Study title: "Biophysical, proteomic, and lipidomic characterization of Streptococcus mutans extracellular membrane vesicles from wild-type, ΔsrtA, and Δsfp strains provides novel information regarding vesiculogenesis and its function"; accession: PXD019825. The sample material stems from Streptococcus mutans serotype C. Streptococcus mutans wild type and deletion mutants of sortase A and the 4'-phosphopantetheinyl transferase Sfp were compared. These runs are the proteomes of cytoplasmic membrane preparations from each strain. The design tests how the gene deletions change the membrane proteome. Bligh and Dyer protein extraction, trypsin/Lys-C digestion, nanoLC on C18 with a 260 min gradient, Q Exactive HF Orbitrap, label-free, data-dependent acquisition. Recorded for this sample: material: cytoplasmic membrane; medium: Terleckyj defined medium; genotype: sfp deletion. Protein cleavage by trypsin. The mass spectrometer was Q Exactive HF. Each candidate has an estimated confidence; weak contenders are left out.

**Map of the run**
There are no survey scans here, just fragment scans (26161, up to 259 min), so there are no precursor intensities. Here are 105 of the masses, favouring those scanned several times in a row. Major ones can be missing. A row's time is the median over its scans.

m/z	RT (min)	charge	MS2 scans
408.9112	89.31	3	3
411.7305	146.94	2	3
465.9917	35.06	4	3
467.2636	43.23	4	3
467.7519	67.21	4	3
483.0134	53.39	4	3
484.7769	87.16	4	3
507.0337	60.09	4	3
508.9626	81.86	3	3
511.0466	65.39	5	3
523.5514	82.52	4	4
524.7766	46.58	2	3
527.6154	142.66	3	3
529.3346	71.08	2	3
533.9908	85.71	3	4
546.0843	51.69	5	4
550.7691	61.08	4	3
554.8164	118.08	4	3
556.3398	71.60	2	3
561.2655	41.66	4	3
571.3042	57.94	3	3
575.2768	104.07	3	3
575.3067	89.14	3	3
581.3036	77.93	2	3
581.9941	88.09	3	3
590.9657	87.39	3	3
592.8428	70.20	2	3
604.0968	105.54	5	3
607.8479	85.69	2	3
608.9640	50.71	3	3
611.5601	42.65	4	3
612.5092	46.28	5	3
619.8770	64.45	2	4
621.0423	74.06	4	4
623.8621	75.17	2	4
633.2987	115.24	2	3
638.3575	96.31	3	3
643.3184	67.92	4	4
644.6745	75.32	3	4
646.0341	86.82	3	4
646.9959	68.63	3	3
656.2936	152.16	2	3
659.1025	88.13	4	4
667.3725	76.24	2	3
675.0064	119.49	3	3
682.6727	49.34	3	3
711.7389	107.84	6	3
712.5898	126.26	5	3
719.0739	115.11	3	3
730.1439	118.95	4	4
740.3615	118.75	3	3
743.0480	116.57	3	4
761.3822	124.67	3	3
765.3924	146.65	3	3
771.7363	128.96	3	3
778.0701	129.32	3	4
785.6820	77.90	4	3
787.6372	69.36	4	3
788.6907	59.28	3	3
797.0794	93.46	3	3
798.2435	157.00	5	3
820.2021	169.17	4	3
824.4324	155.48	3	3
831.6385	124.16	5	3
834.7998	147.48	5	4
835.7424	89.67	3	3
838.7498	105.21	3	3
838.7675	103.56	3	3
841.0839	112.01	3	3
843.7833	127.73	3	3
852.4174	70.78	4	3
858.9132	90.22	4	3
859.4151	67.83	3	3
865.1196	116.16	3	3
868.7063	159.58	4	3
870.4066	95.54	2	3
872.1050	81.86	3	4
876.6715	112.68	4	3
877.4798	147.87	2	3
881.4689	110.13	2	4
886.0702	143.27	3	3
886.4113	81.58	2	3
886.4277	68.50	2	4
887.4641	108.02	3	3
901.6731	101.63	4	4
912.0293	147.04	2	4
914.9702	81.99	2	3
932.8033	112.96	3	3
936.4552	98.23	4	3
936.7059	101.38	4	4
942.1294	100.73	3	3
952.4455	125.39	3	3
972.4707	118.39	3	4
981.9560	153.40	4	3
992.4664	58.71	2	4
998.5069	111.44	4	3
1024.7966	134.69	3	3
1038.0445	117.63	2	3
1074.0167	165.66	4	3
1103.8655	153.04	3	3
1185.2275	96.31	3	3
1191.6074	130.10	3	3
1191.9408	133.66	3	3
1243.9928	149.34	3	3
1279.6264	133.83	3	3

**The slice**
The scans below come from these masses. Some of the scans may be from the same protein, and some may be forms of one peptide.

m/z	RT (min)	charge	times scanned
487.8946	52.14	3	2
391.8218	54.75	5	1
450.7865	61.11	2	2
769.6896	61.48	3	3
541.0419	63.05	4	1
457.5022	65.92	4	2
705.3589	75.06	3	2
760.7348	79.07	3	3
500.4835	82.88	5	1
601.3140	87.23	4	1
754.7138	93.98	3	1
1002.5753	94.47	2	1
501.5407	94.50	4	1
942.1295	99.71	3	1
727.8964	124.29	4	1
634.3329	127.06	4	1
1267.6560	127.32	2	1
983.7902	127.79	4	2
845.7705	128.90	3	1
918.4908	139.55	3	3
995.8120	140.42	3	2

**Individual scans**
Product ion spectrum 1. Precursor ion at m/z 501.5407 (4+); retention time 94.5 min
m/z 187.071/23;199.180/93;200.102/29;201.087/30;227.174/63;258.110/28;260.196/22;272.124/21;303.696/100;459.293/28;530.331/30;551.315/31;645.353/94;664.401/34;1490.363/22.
Candidate peptides:
1. LIAEALLKYETLDAAQIK (0.90)
Protein: ATP-dependent zinc metalloprotease FtsH (ftsH, Q8DWM7)
Identified fragments: {"645.353": "y6", "199.180": "a2", "227.174": "b2", "201.087": "int. AE", "530.331": "y5", "200.102": "int. AQ", "459.293": "y4", "258.110": "int. DAA", "187.071": "int. DA", "260.196": "y2", "272.124": "int. AEA"}

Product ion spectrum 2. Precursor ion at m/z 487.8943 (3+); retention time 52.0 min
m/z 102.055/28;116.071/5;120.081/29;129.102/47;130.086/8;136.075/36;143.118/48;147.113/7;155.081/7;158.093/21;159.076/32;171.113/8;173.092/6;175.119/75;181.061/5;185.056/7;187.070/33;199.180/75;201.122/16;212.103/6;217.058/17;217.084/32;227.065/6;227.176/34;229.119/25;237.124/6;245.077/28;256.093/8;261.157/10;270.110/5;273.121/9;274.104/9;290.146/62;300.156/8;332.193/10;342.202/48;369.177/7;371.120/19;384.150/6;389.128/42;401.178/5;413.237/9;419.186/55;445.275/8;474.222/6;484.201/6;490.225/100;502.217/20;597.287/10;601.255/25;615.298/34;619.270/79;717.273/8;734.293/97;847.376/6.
Candidate peptides:
1. IIDASDIDEAEDR (0.99)
Protein: ATP-dependent zinc metalloprotease FtsH (ftsH, Q8DWM7)
Identified fragments: {"490.225": "y4", "734.293": "y6", "619.270": "y5", "175.119": "y1", "199.180": "a2", "290.146": "y2", "419.186": "y3", "342.202": "b3", "389.128": "int. DASD", "227.176": "b2", "615.298": "b6", "187.070": "int. DA", "159.076": "int. AS", "217.084": "int. DE-CO", "245.077": "int. DE", "102.055": "immonium E", "229.119": "int. ID", "601.255": "y5-H2O", "158.093": "y1-NH3", "201.122": "int. ID-CO", "597.287": "b6-H2O", "413.237": "b4", "274.104": "int. DAS", "273.121": "y2-NH3", "256.093": "int. DAS-H2O", "300.156": "int. IDA", "717.273": "y6-NH3", "847.376": "y7", "227.065": "int. DE-H2O", "401.178": "y3-H2O"}

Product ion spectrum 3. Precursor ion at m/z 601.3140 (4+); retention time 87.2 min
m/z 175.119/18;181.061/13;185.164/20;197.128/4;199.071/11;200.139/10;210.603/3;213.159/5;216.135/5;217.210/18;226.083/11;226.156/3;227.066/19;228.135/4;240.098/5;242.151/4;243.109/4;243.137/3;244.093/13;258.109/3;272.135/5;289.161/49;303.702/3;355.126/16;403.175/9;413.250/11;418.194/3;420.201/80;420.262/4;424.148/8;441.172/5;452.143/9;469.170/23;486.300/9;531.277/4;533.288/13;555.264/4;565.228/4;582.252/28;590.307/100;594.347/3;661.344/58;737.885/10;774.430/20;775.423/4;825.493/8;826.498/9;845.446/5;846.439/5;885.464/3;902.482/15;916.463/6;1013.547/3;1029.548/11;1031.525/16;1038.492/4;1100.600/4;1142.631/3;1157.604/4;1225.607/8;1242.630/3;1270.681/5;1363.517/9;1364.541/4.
Candidate peptides:
1. EDQNLLSKSDLKEQLAGLMGGR (0.99)
Protein: ATP-dependent zinc metalloprotease FtsH (ftsH, Q8DWM7)
Identified fragments: {"590.307": "y6", "420.201": "y4", "661.344": "y7", "289.161": "y3", "582.252": "b5-H2O", "469.170": "b4-H2O", "774.430": "y8", "227.066": "b2-H2O", "175.119": "y1", "355.126": "b3-H2O", "1031.525": "y10", "902.482": "y9", "533.288": "y5", "244.093": "int. DQ", "737.885": "y14²⁺", "200.139": "int. NL-CO", "403.175": "y4-NH3", "1225.607": "b11-H2O", "272.135": "y3-NH3", "216.135": "int. SK", "240.098": "int. EQ-H2O", "845.446": "y16²⁺", "243.109": "int. QN", "242.151": "int. QL", "228.135": "int. NL", "210.603": "y4²⁺", "885.464": "y9-NH3", "418.194": "int. SKSD", "258.109": "int. EQ"}

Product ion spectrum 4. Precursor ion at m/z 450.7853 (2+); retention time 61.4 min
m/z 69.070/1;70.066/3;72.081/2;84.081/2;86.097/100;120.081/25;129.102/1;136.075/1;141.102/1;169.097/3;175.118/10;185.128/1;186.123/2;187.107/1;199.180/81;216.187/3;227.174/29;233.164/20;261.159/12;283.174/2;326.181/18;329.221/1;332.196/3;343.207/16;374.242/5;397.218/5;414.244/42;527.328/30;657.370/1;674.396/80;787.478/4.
Candidate peptides:
1. LIFLAPAR (0.99)
Protein: Large ribosomal subunit assembly factor BipA (typA, A0AAX1JZJ9)
Identified fragments: {"86.097": "immonium L/I", "199.180": "a2", "674.396": "y6", "414.244": "y4", "527.328": "y5", "227.174": "b2", "120.081": "immonium F", "233.164": "int. IF-CO", "326.181": "y3-NH3", "343.207": "y3", "261.159": "int. IF", "175.118": "y1", "397.218": "y4-NH3", "374.242": "b3", "787.478": "y7", "70.066": "immonium P", "169.097": "int. AP", "332.196": "int. FLA", "657.370": "y6-NH3", "141.102": "int. AP-CO", "185.128": "int. LA"}

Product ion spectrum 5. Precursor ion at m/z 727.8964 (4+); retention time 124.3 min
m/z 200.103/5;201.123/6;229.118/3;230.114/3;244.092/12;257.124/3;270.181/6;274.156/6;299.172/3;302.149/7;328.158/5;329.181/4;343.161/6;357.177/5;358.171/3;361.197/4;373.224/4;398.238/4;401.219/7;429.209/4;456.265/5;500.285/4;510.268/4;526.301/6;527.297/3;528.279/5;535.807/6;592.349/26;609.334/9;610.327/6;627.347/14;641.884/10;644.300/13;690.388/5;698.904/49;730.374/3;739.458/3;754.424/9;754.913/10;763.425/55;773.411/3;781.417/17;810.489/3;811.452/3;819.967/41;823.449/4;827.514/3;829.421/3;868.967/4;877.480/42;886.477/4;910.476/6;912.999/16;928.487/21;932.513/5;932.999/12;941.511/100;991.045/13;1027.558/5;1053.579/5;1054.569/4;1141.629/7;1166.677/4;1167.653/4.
Candidate peptides:
1. VVAQQTPGFVGADLENVLNEAALVAARR (0.99)
Protein: ATP-dependent zinc metalloprotease FtsH (ftsH, Q8DWM7)
Identified fragments: {"941.511": "y18²⁺", "763.425": "y14²⁺", "698.904": "y13²⁺", "877.480": "y16²⁺", "819.967": "y15²⁺", "592.349": "y11²⁺", "928.487": "b9", "781.417": "b8", "912.999": "y17²⁺", "627.347": "b6", "991.045": "y19²⁺", "932.999": "y18-NH3²⁺", "244.092": "int. EN", "641.884": "y12²⁺", "754.913": "y14-NH3²⁺", "609.334": "b6-H2O", "754.424": "y14-H2O²⁺", "401.219": "int. PGFV", "302.149": "int. PGF", "910.476": "b9-H2O", "535.807": "y10²⁺", "343.161": "int. ENV", "201.123": "int. DL-CO", "270.181": "b3", "526.301": "b5", "1053.579": "y10-NH3", "200.103": "int. AQ", "456.265": "y4-NH3", "1027.558": "b10", "357.177": "int. LEN", "932.513": "y18-H2O²⁺", "690.388": "y13-NH3²⁺", "398.238": "b4", "429.209": "int. AQQT", "868.967": "y16-NH3²⁺", "257.124": "int. QQ", "230.114": "int. QT", "827.514": "y8", "358.171": "int. QQT", "527.297": "y10-NH3²⁺", "811.452": "y15-NH3²⁺", "299.172": "int. VAQ", "739.458": "y7-NH3", "810.489": "y8-NH3", "229.118": "int. DL"}

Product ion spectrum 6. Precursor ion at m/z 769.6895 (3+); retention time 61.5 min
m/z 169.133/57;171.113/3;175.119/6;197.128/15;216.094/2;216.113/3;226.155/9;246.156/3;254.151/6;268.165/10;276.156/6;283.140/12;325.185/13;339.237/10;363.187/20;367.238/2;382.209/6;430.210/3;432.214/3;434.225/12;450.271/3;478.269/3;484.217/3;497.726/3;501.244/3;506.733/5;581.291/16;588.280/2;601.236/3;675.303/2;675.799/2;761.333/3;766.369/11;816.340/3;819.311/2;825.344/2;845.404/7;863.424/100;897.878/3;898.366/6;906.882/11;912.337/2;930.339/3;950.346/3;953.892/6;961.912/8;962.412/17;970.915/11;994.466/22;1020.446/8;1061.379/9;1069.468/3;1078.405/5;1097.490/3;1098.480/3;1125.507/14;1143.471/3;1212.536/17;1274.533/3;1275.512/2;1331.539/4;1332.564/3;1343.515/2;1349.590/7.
Candidate peptides:
1. LGPVQYEGNHSMMPGQFASEK (0.99)
Protein: ATP-dependent zinc metalloprotease FtsH (ftsH, Q8DWM7)
Identified fragments: {"863.424": "y8", "169.133": "int. PV-CO", "994.466": "y9", "363.187": "y3", "962.412": "y17-NH3²⁺", "1212.536": "y11", "581.291": "y5", "197.128": "int. PV", "1125.507": "y10", "325.185": "int. PVQ", "434.225": "y4", "283.140": "int. PGQ", "906.882": "y16²⁺", "766.369": "y7", "970.915": "y17²⁺", "339.237": "a4", "268.165": "b3", "1020.446": "y18²⁺", "961.912": "y17-H2O²⁺", "1349.590": "y12", "845.404": "y8-H2O", "254.151": "int. GPV", "276.156": "y2", "382.209": "int. GPVQ", "898.366": "y16-NH3²⁺", "816.340": "y15-H2O²⁺", "430.210": "int. PGQF", "478.269": "b5-NH3", "1097.490": "y20²⁺", "897.878": "y16-H2O²⁺", "432.214": "y8²⁺", "501.244": "int. PGQFA", "171.113": "b2", "1332.564": "y12-NH3", "825.344": "y15²⁺", "588.280": "int. PGQFAS", "367.238": "b4", "675.799": "y12²⁺ M+1", "675.303": "y12²⁺"}

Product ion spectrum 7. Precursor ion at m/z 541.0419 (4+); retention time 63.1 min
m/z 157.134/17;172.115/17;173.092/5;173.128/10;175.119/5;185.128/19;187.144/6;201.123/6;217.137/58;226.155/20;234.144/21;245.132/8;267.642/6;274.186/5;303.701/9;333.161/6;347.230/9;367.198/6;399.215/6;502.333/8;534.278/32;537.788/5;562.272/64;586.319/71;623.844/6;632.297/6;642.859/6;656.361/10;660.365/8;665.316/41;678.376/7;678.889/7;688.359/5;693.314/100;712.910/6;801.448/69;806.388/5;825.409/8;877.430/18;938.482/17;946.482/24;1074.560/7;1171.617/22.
Candidate peptides:
1. GRAGGYMIALPKEDQNLLSK (0.99)
Protein: ATP-dependent zinc metalloprotease FtsH (ftsH, Q8DWM7)
Identified fragments: {"693.314": "b7", "586.319": "y10²⁺", "562.272": "b6", "217.137": "int. MI-CO", "665.316": "a7", "534.278": "a6", "946.482": "y8", "1171.617": "y10", "234.144": "y2", "226.155": "int. PK", "185.128": "int. IA", "877.430": "b9", "157.134": "int. IA-CO", "173.128": "int. LS-CO", "347.230": "y3", "245.132": "int. MI", "678.376": "y12²⁺", "1074.560": "y9", "642.859": "y11²⁺", "201.123": "int. LS", "399.215": "b5", "806.388": "b8", "537.788": "y9²⁺"}

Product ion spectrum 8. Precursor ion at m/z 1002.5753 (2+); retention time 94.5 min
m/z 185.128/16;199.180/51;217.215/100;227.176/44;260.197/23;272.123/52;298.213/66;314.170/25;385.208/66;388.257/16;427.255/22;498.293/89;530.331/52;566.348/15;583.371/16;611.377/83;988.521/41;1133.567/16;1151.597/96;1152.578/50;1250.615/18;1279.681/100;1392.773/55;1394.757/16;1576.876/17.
Candidate peptides:
1. LIAEALLKYETLDAAQIK isolated at M+1 (0.99)
Protein: ATP-dependent zinc metalloprotease FtsH (ftsH, Q8DWM7)
Identified fragments: {"1279.681": "y11", "1151.597": "y10", "498.293": "b5", "611.377": "b6", "385.208": "int. IAEA", "298.213": "b3", "1392.773": "y12", "272.123": "int. AEA", "530.331": "y5", "199.180": "a2", "227.176": "b2", "314.170": "int. IAE", "260.197": "y2", "427.255": "b4", "388.257": "y3", "185.128": "int. IA"}

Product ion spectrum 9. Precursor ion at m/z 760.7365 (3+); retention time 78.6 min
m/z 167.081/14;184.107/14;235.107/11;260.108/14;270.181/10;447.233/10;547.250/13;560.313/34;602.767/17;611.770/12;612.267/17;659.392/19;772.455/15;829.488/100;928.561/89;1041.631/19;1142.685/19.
Candidate peptides:
1. QMIAYHEAGHTIVGLVLSNAR (0.90)
Protein: ATP-dependent zinc metalloprotease FtsH (ftsH, Q8DWM7)
Identified fragments: {"829.488": "y8", "928.561": "y9", "560.313": "y5", "659.392": "y6", "1041.631": "y10", "1142.685": "y11", "612.267": "b11-NH3²⁺ M+1", "772.455": "y7", "260.108": "b2", "611.770": "b11-NH3²⁺", "235.107": "int. AY", "447.233": "y4", "270.181": "int. IVG"}

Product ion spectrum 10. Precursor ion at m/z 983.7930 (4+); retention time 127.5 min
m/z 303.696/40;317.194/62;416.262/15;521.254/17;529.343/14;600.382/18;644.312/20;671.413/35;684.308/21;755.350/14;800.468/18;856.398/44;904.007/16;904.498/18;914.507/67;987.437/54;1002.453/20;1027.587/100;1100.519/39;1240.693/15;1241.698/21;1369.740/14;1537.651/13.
Candidate peptides:
1. NKPLASDVNLKVVAQQTPGFVGADLENVLNEAALVAAR (0.90)
Protein: ATP-dependent zinc metalloprotease FtsH (ftsH, Q8DWM7)
Identified fragments: {"1027.587": "y10", "914.507": "y9", "317.194": "y3", "671.413": "y7", "1241.698": "y12 M+1", "600.382": "y6", "904.498": "y18-NH3²⁺", "800.468": "y8", "904.007": "b17²⁺", "416.262": "y4", "1240.693": "y12", "529.343": "y5", "1369.740": "y13"}

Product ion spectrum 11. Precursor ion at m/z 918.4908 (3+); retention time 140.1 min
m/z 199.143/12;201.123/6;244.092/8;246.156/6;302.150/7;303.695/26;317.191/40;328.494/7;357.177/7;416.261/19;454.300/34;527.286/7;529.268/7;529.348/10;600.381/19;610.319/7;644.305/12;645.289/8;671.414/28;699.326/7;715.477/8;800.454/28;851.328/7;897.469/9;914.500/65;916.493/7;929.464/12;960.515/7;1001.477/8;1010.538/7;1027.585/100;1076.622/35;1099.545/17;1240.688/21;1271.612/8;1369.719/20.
Relative to scan 10, the neutral mass is about 1178.69 Da lighter. Shared peaks include scan 10's y5, y6, y7, y8, y9, y10, y12 and y13.
Candidate peptides:
1. VVAQQ(+0.98)TPGFVGADLENVLNEAALVAAR (0.55)
2. VVAQ(+0.98)QTPGFVGADLENVLNEAALVAAR (0.40)
Protein: ATP-dependent zinc metalloprotease FtsH (ftsH, Q8DWM7)
Identified fragments (top candidate): {"1027.585": "y10", "914.500": "y9", "317.191": "y3", "800.454": "y8", "671.414": "y7", "1240.688": "y12", "1369.719": "y13", "600.381": "y6", "416.261": "y4", "199.143": "b2", "929.464": "b9", "529.348": "y5", "897.469": "y9-NH3", "244.092": "int. EN", "1271.612": "b13", "302.150": "int. PGF", "1010.538": "b10-H2O", "610.319": "b6-H2O", "527.286": "b5", "357.177": "int. LEN", "246.156": "y2"}

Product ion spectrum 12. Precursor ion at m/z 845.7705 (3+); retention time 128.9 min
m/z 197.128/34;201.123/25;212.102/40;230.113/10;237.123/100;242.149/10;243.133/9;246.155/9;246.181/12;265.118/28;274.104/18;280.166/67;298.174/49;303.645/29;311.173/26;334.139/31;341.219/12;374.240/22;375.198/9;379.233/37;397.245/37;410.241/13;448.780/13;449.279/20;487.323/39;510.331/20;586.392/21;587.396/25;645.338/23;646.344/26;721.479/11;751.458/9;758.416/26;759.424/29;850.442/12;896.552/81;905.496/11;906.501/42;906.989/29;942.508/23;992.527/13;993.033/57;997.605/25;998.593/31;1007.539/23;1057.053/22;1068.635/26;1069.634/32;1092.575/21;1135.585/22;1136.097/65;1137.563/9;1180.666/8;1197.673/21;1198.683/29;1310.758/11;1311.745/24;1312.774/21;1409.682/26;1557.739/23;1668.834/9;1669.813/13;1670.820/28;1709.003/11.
Candidate peptides:
1. TYSAQTALLIDEEVRELLN(+0.98)EAR (0.80)
Protein: ATP-dependent zinc metalloprotease FtsH (ftsH, Q8DWM7), if the peptide is right
Identified fragments: {"237.123": "a2", "1136.097": "y20²⁺", "993.033": "y17²⁺", "334.139": "b3-H2O", "906.989": "y15²⁺", "265.118": "b2", "942.508": "y16²⁺", "1057.053": "y18²⁺", "1092.575": "y19²⁺", "850.442": "y14²⁺", "246.155": "y2", "375.198": "y3"}

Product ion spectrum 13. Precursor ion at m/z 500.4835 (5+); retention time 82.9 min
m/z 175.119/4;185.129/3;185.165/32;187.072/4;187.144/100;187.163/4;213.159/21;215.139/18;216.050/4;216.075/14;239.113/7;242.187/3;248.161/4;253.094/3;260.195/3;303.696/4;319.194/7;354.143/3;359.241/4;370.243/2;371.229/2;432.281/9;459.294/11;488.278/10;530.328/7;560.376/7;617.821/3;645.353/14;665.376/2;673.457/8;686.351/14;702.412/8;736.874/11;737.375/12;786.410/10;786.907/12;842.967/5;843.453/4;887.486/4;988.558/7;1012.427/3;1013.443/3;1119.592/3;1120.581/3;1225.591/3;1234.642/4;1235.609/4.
Relative to scan 1, this peptide measures about 495.25 Da heavier. Recurring here: that scan's y2, y4, y5 and y6.
Candidate peptides:
1. ETHKLIAEALLKYETLDAAQIK (0.60)
Protein: ATP-dependent zinc metalloprotease FtsH (ftsH, Q8DWM7), if the peptide is right
Identified fragments: {"645.353": "y6", "459.294": "y4", "530.328": "y5", "242.187": "y2-H2O", "260.195": "y2", "371.229": "y3-NH3", "370.243": "y3-H2O"}
Further peaks fit a co-eluting peptide: TIVLVTHDMDEALKLATK/4 at m/z 500.28, with b2 215.139, y2 248.161, y4 432.281, y5 560.376, y6 673.457, y11 1234.642

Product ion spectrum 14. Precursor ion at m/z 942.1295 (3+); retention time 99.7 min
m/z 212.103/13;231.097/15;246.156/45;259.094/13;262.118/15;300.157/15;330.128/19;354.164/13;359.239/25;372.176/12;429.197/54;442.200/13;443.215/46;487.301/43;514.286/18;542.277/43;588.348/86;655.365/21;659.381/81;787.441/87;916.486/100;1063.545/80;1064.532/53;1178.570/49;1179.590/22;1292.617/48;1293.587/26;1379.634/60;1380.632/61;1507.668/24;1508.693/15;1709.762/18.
Candidate peptides:
1. VAEEIIFNAQTTGASNDFEQATQLAR (0.99)
Protein: ATP-dependent zinc metalloprotease FtsH (ftsH, Q8DWM7)
Identified fragments: {"916.486": "b8", "787.441": "y7", "588.348": "y5", "659.381": "y6", "1063.545": "y9", "1380.632": "y12 M+1", "1379.634": "y12", "429.197": "b4", "1178.570": "y10", "1292.617": "y11", "443.215": "int. AEEI", "246.156": "y2", "542.277": "b5", "487.301": "y4", "359.239": "y3", "655.365": "b6", "330.128": "int. AEE", "514.286": "a5", "300.157": "b3", "231.097": "int. EE-CO", "262.118": "int. FN", "354.164": "int. EEI-H2O", "259.094": "int. EE", "372.176": "int. EEI"}

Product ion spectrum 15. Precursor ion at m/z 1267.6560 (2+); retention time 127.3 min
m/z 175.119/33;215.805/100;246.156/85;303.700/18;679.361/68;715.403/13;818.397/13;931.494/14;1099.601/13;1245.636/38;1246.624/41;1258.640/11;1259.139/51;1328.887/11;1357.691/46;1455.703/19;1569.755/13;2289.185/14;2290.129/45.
Candidate peptides:
1. TYSAQTALLIDEEVRELLNEAR (0.60)
Protein: ATP-dependent zinc metalloprotease FtsH (ftsH, Q8DWM7), if the peptide is right
Identified fragments: {"246.156": "y2", "679.361": "y11²⁺", "1259.139": "prec-NH3²⁺", "1357.691": "y11", "175.119": "y1", "1455.703": "y12-NH3", "2289.185": "b20", "931.494": "b9-H2O", "1099.601": "y9", "715.403": "y6", "818.397": "b8-H2O", "1258.640": "prec-H2O²⁺"}

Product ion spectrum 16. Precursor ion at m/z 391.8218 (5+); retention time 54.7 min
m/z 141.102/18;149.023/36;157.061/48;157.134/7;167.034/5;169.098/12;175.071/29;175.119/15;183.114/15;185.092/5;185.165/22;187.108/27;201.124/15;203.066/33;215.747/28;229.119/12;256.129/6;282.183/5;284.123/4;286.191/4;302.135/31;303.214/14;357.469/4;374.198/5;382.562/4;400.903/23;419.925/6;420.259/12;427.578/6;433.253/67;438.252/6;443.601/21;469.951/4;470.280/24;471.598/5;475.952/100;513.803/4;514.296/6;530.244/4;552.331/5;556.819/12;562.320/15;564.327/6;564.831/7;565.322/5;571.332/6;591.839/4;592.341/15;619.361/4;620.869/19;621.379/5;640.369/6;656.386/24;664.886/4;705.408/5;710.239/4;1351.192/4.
Candidate peptides:
1. SDVLDPALLRPGRFDRK (0.99)
Protein: ATP-dependent zinc metalloprotease FtsH (ftsH, Q8DWM7)
Identified fragments: {"475.952": "y12³⁺", "203.066": "b2", "302.135": "b3", "175.071": "a2", "656.386": "y11-NH3²⁺", "443.601": "y11³⁺", "620.869": "y10-NH3²⁺", "303.214": "y2", "564.831": "y9-NH3²⁺ M+1", "514.296": "y13³⁺", "419.925": "y10³⁺", "564.327": "y9-NH3²⁺", "282.183": "int. PAL", "284.123": "b3-H2O", "530.244": "b5", "286.191": "y2-NH3"}

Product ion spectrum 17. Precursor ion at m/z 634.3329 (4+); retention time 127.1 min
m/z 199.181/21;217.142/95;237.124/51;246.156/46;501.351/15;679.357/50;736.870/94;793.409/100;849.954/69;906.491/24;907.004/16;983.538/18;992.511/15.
Candidate peptides:
1. TYSAQTALLIDEEVRELLNEAR (0.90)
Protein: ATP-dependent zinc metalloprotease FtsH (ftsH, Q8DWM7)
Identified fragments: {"793.409": "y13²⁺", "736.870": "y12²⁺", "849.954": "y14²⁺", "237.124": "a2", "679.357": "y11²⁺", "246.156": "y2", "906.491": "y15²⁺"}

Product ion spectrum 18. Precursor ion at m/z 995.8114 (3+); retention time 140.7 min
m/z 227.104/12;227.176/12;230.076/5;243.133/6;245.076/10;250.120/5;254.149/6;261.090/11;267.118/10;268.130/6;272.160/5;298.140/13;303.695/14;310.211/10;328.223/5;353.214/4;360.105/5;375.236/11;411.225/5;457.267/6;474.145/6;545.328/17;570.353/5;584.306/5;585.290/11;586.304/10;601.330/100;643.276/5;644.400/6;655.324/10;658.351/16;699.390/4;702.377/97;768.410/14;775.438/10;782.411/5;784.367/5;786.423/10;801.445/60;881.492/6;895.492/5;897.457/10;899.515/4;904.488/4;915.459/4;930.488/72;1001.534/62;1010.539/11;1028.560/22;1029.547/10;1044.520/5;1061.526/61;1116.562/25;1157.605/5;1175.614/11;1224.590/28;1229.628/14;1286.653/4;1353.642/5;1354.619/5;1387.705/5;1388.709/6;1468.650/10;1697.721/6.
Candidate peptides:
1. ILTLEESLEFLNDDEYMEVTPESIR (0.99)
Protein: Large ribosomal subunit assembly factor BipA (typA, A0AAX1JZJ9)
Identified fragments: {"601.330": "y5", "702.377": "y6", "930.488": "y8", "1061.526": "y9", "801.445": "y7", "1224.590": "y10", "1028.560": "b9", "768.410": "b7-H2O", "227.176": "b2", "227.104": "int. PE", "261.090": "int. ME", "1175.614": "b10", "375.236": "y3", "1010.539": "b9-H2O", "786.423": "b7", "310.211": "b3-H2O", "1468.650": "y12", "245.076": "int. DE", "457.267": "int. LTLE", "881.492": "b8-H2O", "474.145": "int. NDDE", "1697.721": "y14", "243.133": "int. LE", "1157.605": "b10-H2O", "1353.642": "y11", "328.223": "b3", "584.306": "y5-NH3", "230.076": "int. ND", "570.353": "b5", "360.105": "int. DDE", "699.390": "b6", "899.515": "b8"}
Further peaks fit a co-eluting peptide: ALSVNPEAILFDEPTSALDPEMVGEVLK/3 at m/z 995.51, with b3 272.160, y5 545.328, y6 644.400, y7 775.438, b9 895.492, y9 1001.534, y10 1116.562, y13 1387.705

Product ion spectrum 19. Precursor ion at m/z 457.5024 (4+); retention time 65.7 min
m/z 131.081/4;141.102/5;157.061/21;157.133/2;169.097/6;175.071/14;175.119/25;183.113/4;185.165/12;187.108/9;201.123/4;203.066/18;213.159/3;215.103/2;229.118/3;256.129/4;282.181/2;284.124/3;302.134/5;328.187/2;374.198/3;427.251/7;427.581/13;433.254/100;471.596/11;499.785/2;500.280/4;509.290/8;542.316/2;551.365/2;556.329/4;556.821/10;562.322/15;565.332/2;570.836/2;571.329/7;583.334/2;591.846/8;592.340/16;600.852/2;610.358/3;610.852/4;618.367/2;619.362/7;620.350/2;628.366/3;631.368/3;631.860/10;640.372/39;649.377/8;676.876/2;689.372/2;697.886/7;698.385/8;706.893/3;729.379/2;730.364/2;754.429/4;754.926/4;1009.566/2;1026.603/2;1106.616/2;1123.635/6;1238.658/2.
Compared with scan 16, the neutral mass is about 128.09 Da lighter. Shared peaks include that scan's b2 and b3. Moved by the same mass, divided by the ion's charge: that scan's y2 to 175.119 (y1 here), y12³⁺ to 433.254 (y11³⁺ here), y13³⁺ to 471.596 (y12³⁺ here).
Candidate peptides:
1. SDVLDPALLRPGRFDR (0.99)
Protein: ATP-dependent zinc metalloprotease FtsH (ftsH, Q8DWM7)
Identified fragments: {"433.254": "y11³⁺", "640.372": "y11-H2O²⁺", "175.119": "y1", "203.066": "b2", "592.340": "y10-NH3²⁺", "175.071": "a2", "185.165": "int. VL-CO", "471.596": "y12³⁺", "556.821": "y9-NH3²⁺", "187.108": "int. DV-CO", "649.377": "y11²⁺", "698.385": "y12-H2O²⁺ M+1", "591.846": "y10-H2O²⁺", "509.290": "y13³⁺", "697.886": "y12-H2O²⁺", "169.097": "int. PA", "302.134": "b3", "141.102": "int. PA-CO", "201.123": "int. LD-CO", "556.329": "y9-H2O²⁺", "500.280": "y8-NH3²⁺", "754.926": "y13-NH3²⁺", "754.429": "y13-H2O²⁺", "213.159": "int. VL", "229.118": "int. LD", "284.124": "b3-H2O", "706.893": "y12²⁺", "374.198": "y6²⁺", "215.103": "int. DV", "600.852": "y10²⁺", "730.364": "y6-NH3", "282.181": "int. PAL", "328.187": "int. DVL", "729.379": "y6-H2O", "551.365": "int. PALLR", "565.332": "y9²⁺", "499.785": "y8-H2O²⁺", "542.316": "y14³⁺"}

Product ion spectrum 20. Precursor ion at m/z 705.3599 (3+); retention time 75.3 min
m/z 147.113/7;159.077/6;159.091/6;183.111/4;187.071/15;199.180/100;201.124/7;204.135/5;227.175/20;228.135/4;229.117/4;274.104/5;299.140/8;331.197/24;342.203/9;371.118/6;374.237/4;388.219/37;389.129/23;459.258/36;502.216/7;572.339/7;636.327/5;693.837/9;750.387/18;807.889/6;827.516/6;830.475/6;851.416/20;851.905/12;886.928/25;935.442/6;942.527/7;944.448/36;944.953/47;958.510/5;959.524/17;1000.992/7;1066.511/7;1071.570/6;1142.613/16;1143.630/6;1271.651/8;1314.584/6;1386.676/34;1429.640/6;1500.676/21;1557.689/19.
Against scan 2, the neutral mass is about 652.40 Da heavier. Shared peaks include scan 2's b2 and b3. Moved by the same mass: scan 2's y1 to 827.516 (y8 here), y2 to 942.527 (y9 here), y3 to 1071.570 (y10 here), y4 to 1142.613 (y11 here), y5 to 1271.651 (y12 here).
Candidate peptides:
1. IIDASDIDEAEDRVIAGPSK (0.99)
Protein: ATP-dependent zinc metalloprotease FtsH (ftsH, Q8DWM7)
Identified fragments: {"199.180": "a2", "944.953": "y18²⁺ M+1", "388.219": "y4", "944.448": "y18²⁺", "459.258": "y5", "1386.676": "y13", "886.928": "y17²⁺", "331.197": "y3", "389.129": "int. DASD", "227.175": "b2", "851.416": "y16²⁺", "750.387": "y14²⁺", "1142.613": "y11", "187.071": "int. DA", "693.837": "y13²⁺", "342.203": "b3", "1271.651": "y12", "942.527": "y9", "572.339": "y6", "1000.992": "y19²⁺", "201.124": "int. ID-CO", "147.113": "y1", "1071.570": "y10", "935.442": "y18-H2O²⁺", "159.077": "int. AS", "807.889": "y15²⁺", "827.516": "y8", "274.104": "int. DAS", "636.327": "y12²⁺", "229.117": "int. ID"}

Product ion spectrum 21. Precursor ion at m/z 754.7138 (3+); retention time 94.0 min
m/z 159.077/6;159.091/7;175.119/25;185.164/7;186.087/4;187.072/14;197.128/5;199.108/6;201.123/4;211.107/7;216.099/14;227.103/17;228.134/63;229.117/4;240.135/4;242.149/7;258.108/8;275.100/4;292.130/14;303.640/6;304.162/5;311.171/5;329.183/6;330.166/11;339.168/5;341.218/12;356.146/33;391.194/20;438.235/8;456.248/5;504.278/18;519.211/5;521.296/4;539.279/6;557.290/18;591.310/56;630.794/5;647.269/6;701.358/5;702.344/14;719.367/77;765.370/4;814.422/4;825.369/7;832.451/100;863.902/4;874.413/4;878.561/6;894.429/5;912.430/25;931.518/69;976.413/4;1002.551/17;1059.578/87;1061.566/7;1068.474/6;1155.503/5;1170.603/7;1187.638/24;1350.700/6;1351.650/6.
Candidate peptides:
1. VQIDTPEEYQGAVIQSLSER (0.99)
Protein: Large ribosomal subunit assembly factor BipA (typA, A0AAX1JZJ9)
Identified fragments: {"832.451": "y7", "1059.578": "y10", "719.367": "y6", "931.518": "y8", "228.134": "b2", "591.310": "y5", "356.146": "int. PEE", "175.119": "y1", "912.430": "b8", "1187.638": "y11", "391.194": "y3", "504.278": "y4", "557.290": "b5", "227.103": "int. PE", "1002.551": "y9", "702.344": "y6-NH3", "216.099": "int. QS", "292.130": "int. YQ", "341.218": "b3", "330.166": "int. IDT", "438.235": "b4-H2O", "211.107": "b2-NH3", "1170.603": "y11-NH3", "242.149": "int. QI", "647.269": "int. PEEYQ", "1350.700": "y12", "329.183": "int. IQS", "539.279": "b5-H2O", "199.108": "int. TP", "701.358": "y6-H2O", "456.248": "b4", "519.211": "int. PEEY", "304.162": "y2", "311.171": "int. IQS-H2O", "765.370": "b7-H2O", "201.123": "int. SL", "186.087": "int. QG", "229.117": "int. ID"}

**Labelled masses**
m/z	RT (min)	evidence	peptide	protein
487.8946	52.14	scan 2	IIDASDIDEAEDR	ftsH
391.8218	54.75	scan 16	SDVLDPALLRPGRFDRK	ftsH
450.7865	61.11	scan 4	LIFLAPAR	typA
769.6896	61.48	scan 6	LGPVQYEGNHSMMPGQFASEK	ftsH
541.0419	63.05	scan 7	GRAGGYMIALPKEDQNLLSK	ftsH
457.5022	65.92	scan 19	SDVLDPALLRPGRFDR	ftsH
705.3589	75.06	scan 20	IIDASDIDEAEDRVIAGPSK	ftsH
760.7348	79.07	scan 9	QMIAYHEAGHTIVGLVLSNAR	ftsH
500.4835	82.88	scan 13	ETHKLIAEALLKYETLDAAQIK (uncertain)	ftsH, if the peptide is right
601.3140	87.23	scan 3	EDQNLLSKSDLKEQLAGLMGGR	ftsH
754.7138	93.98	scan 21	VQIDTPEEYQGAVIQSLSER	typA
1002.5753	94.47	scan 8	LIAEALLKYETLDAAQIK isolated at M+1	ftsH
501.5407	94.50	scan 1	LIAEALLKYETLDAAQIK	ftsH
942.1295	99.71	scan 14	VAEEIIFNAQTTGASNDFEQATQLAR	ftsH
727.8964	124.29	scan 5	VVAQQTPGFVGADLENVLNEAALVAARR	ftsH
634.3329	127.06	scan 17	TYSAQTALLIDEEVRELLNEAR	ftsH
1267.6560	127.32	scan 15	TYSAQTALLIDEEVRELLNEAR (uncertain)	ftsH, if the peptide is right
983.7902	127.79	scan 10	NKPLASDVNLKVVAQQTPGFVGADLENVLNEAALVAAR	ftsH
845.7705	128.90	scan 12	TYSAQTALLIDEEVRELLN(+0.98)EAR (uncertain)	ftsH, if the peptide is right
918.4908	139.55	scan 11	VVAQQ(+0.98)TPGFVGADLENVLNEAALVAAR (site uncertain)	ftsH
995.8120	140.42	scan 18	ILTLEESLEFLNDDEYMEVTPESIR	typA

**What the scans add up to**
- Scans 1, 2, 3, 5, 6, 7, 8, 9, 10, 11, 14, 16, 17, 19 and 20: 14 peptides of ATP-dependent zinc metalloprotease FtsH (ftsH, Q8DWM7). These scans cover residues 334-350, 371-409, 413-432, 443-463, 474-533, 545-587 and 603-620 of its 656 residues. Scans 12, 13 and 15 may belong here too.
- Scans 4, 18 and 21: 3 peptides of Large ribosomal subunit assembly factor BipA (typA, A0AAX1JZJ9). These scans cover residues 408-427, 444-451 and 567-591 of its 614 residues.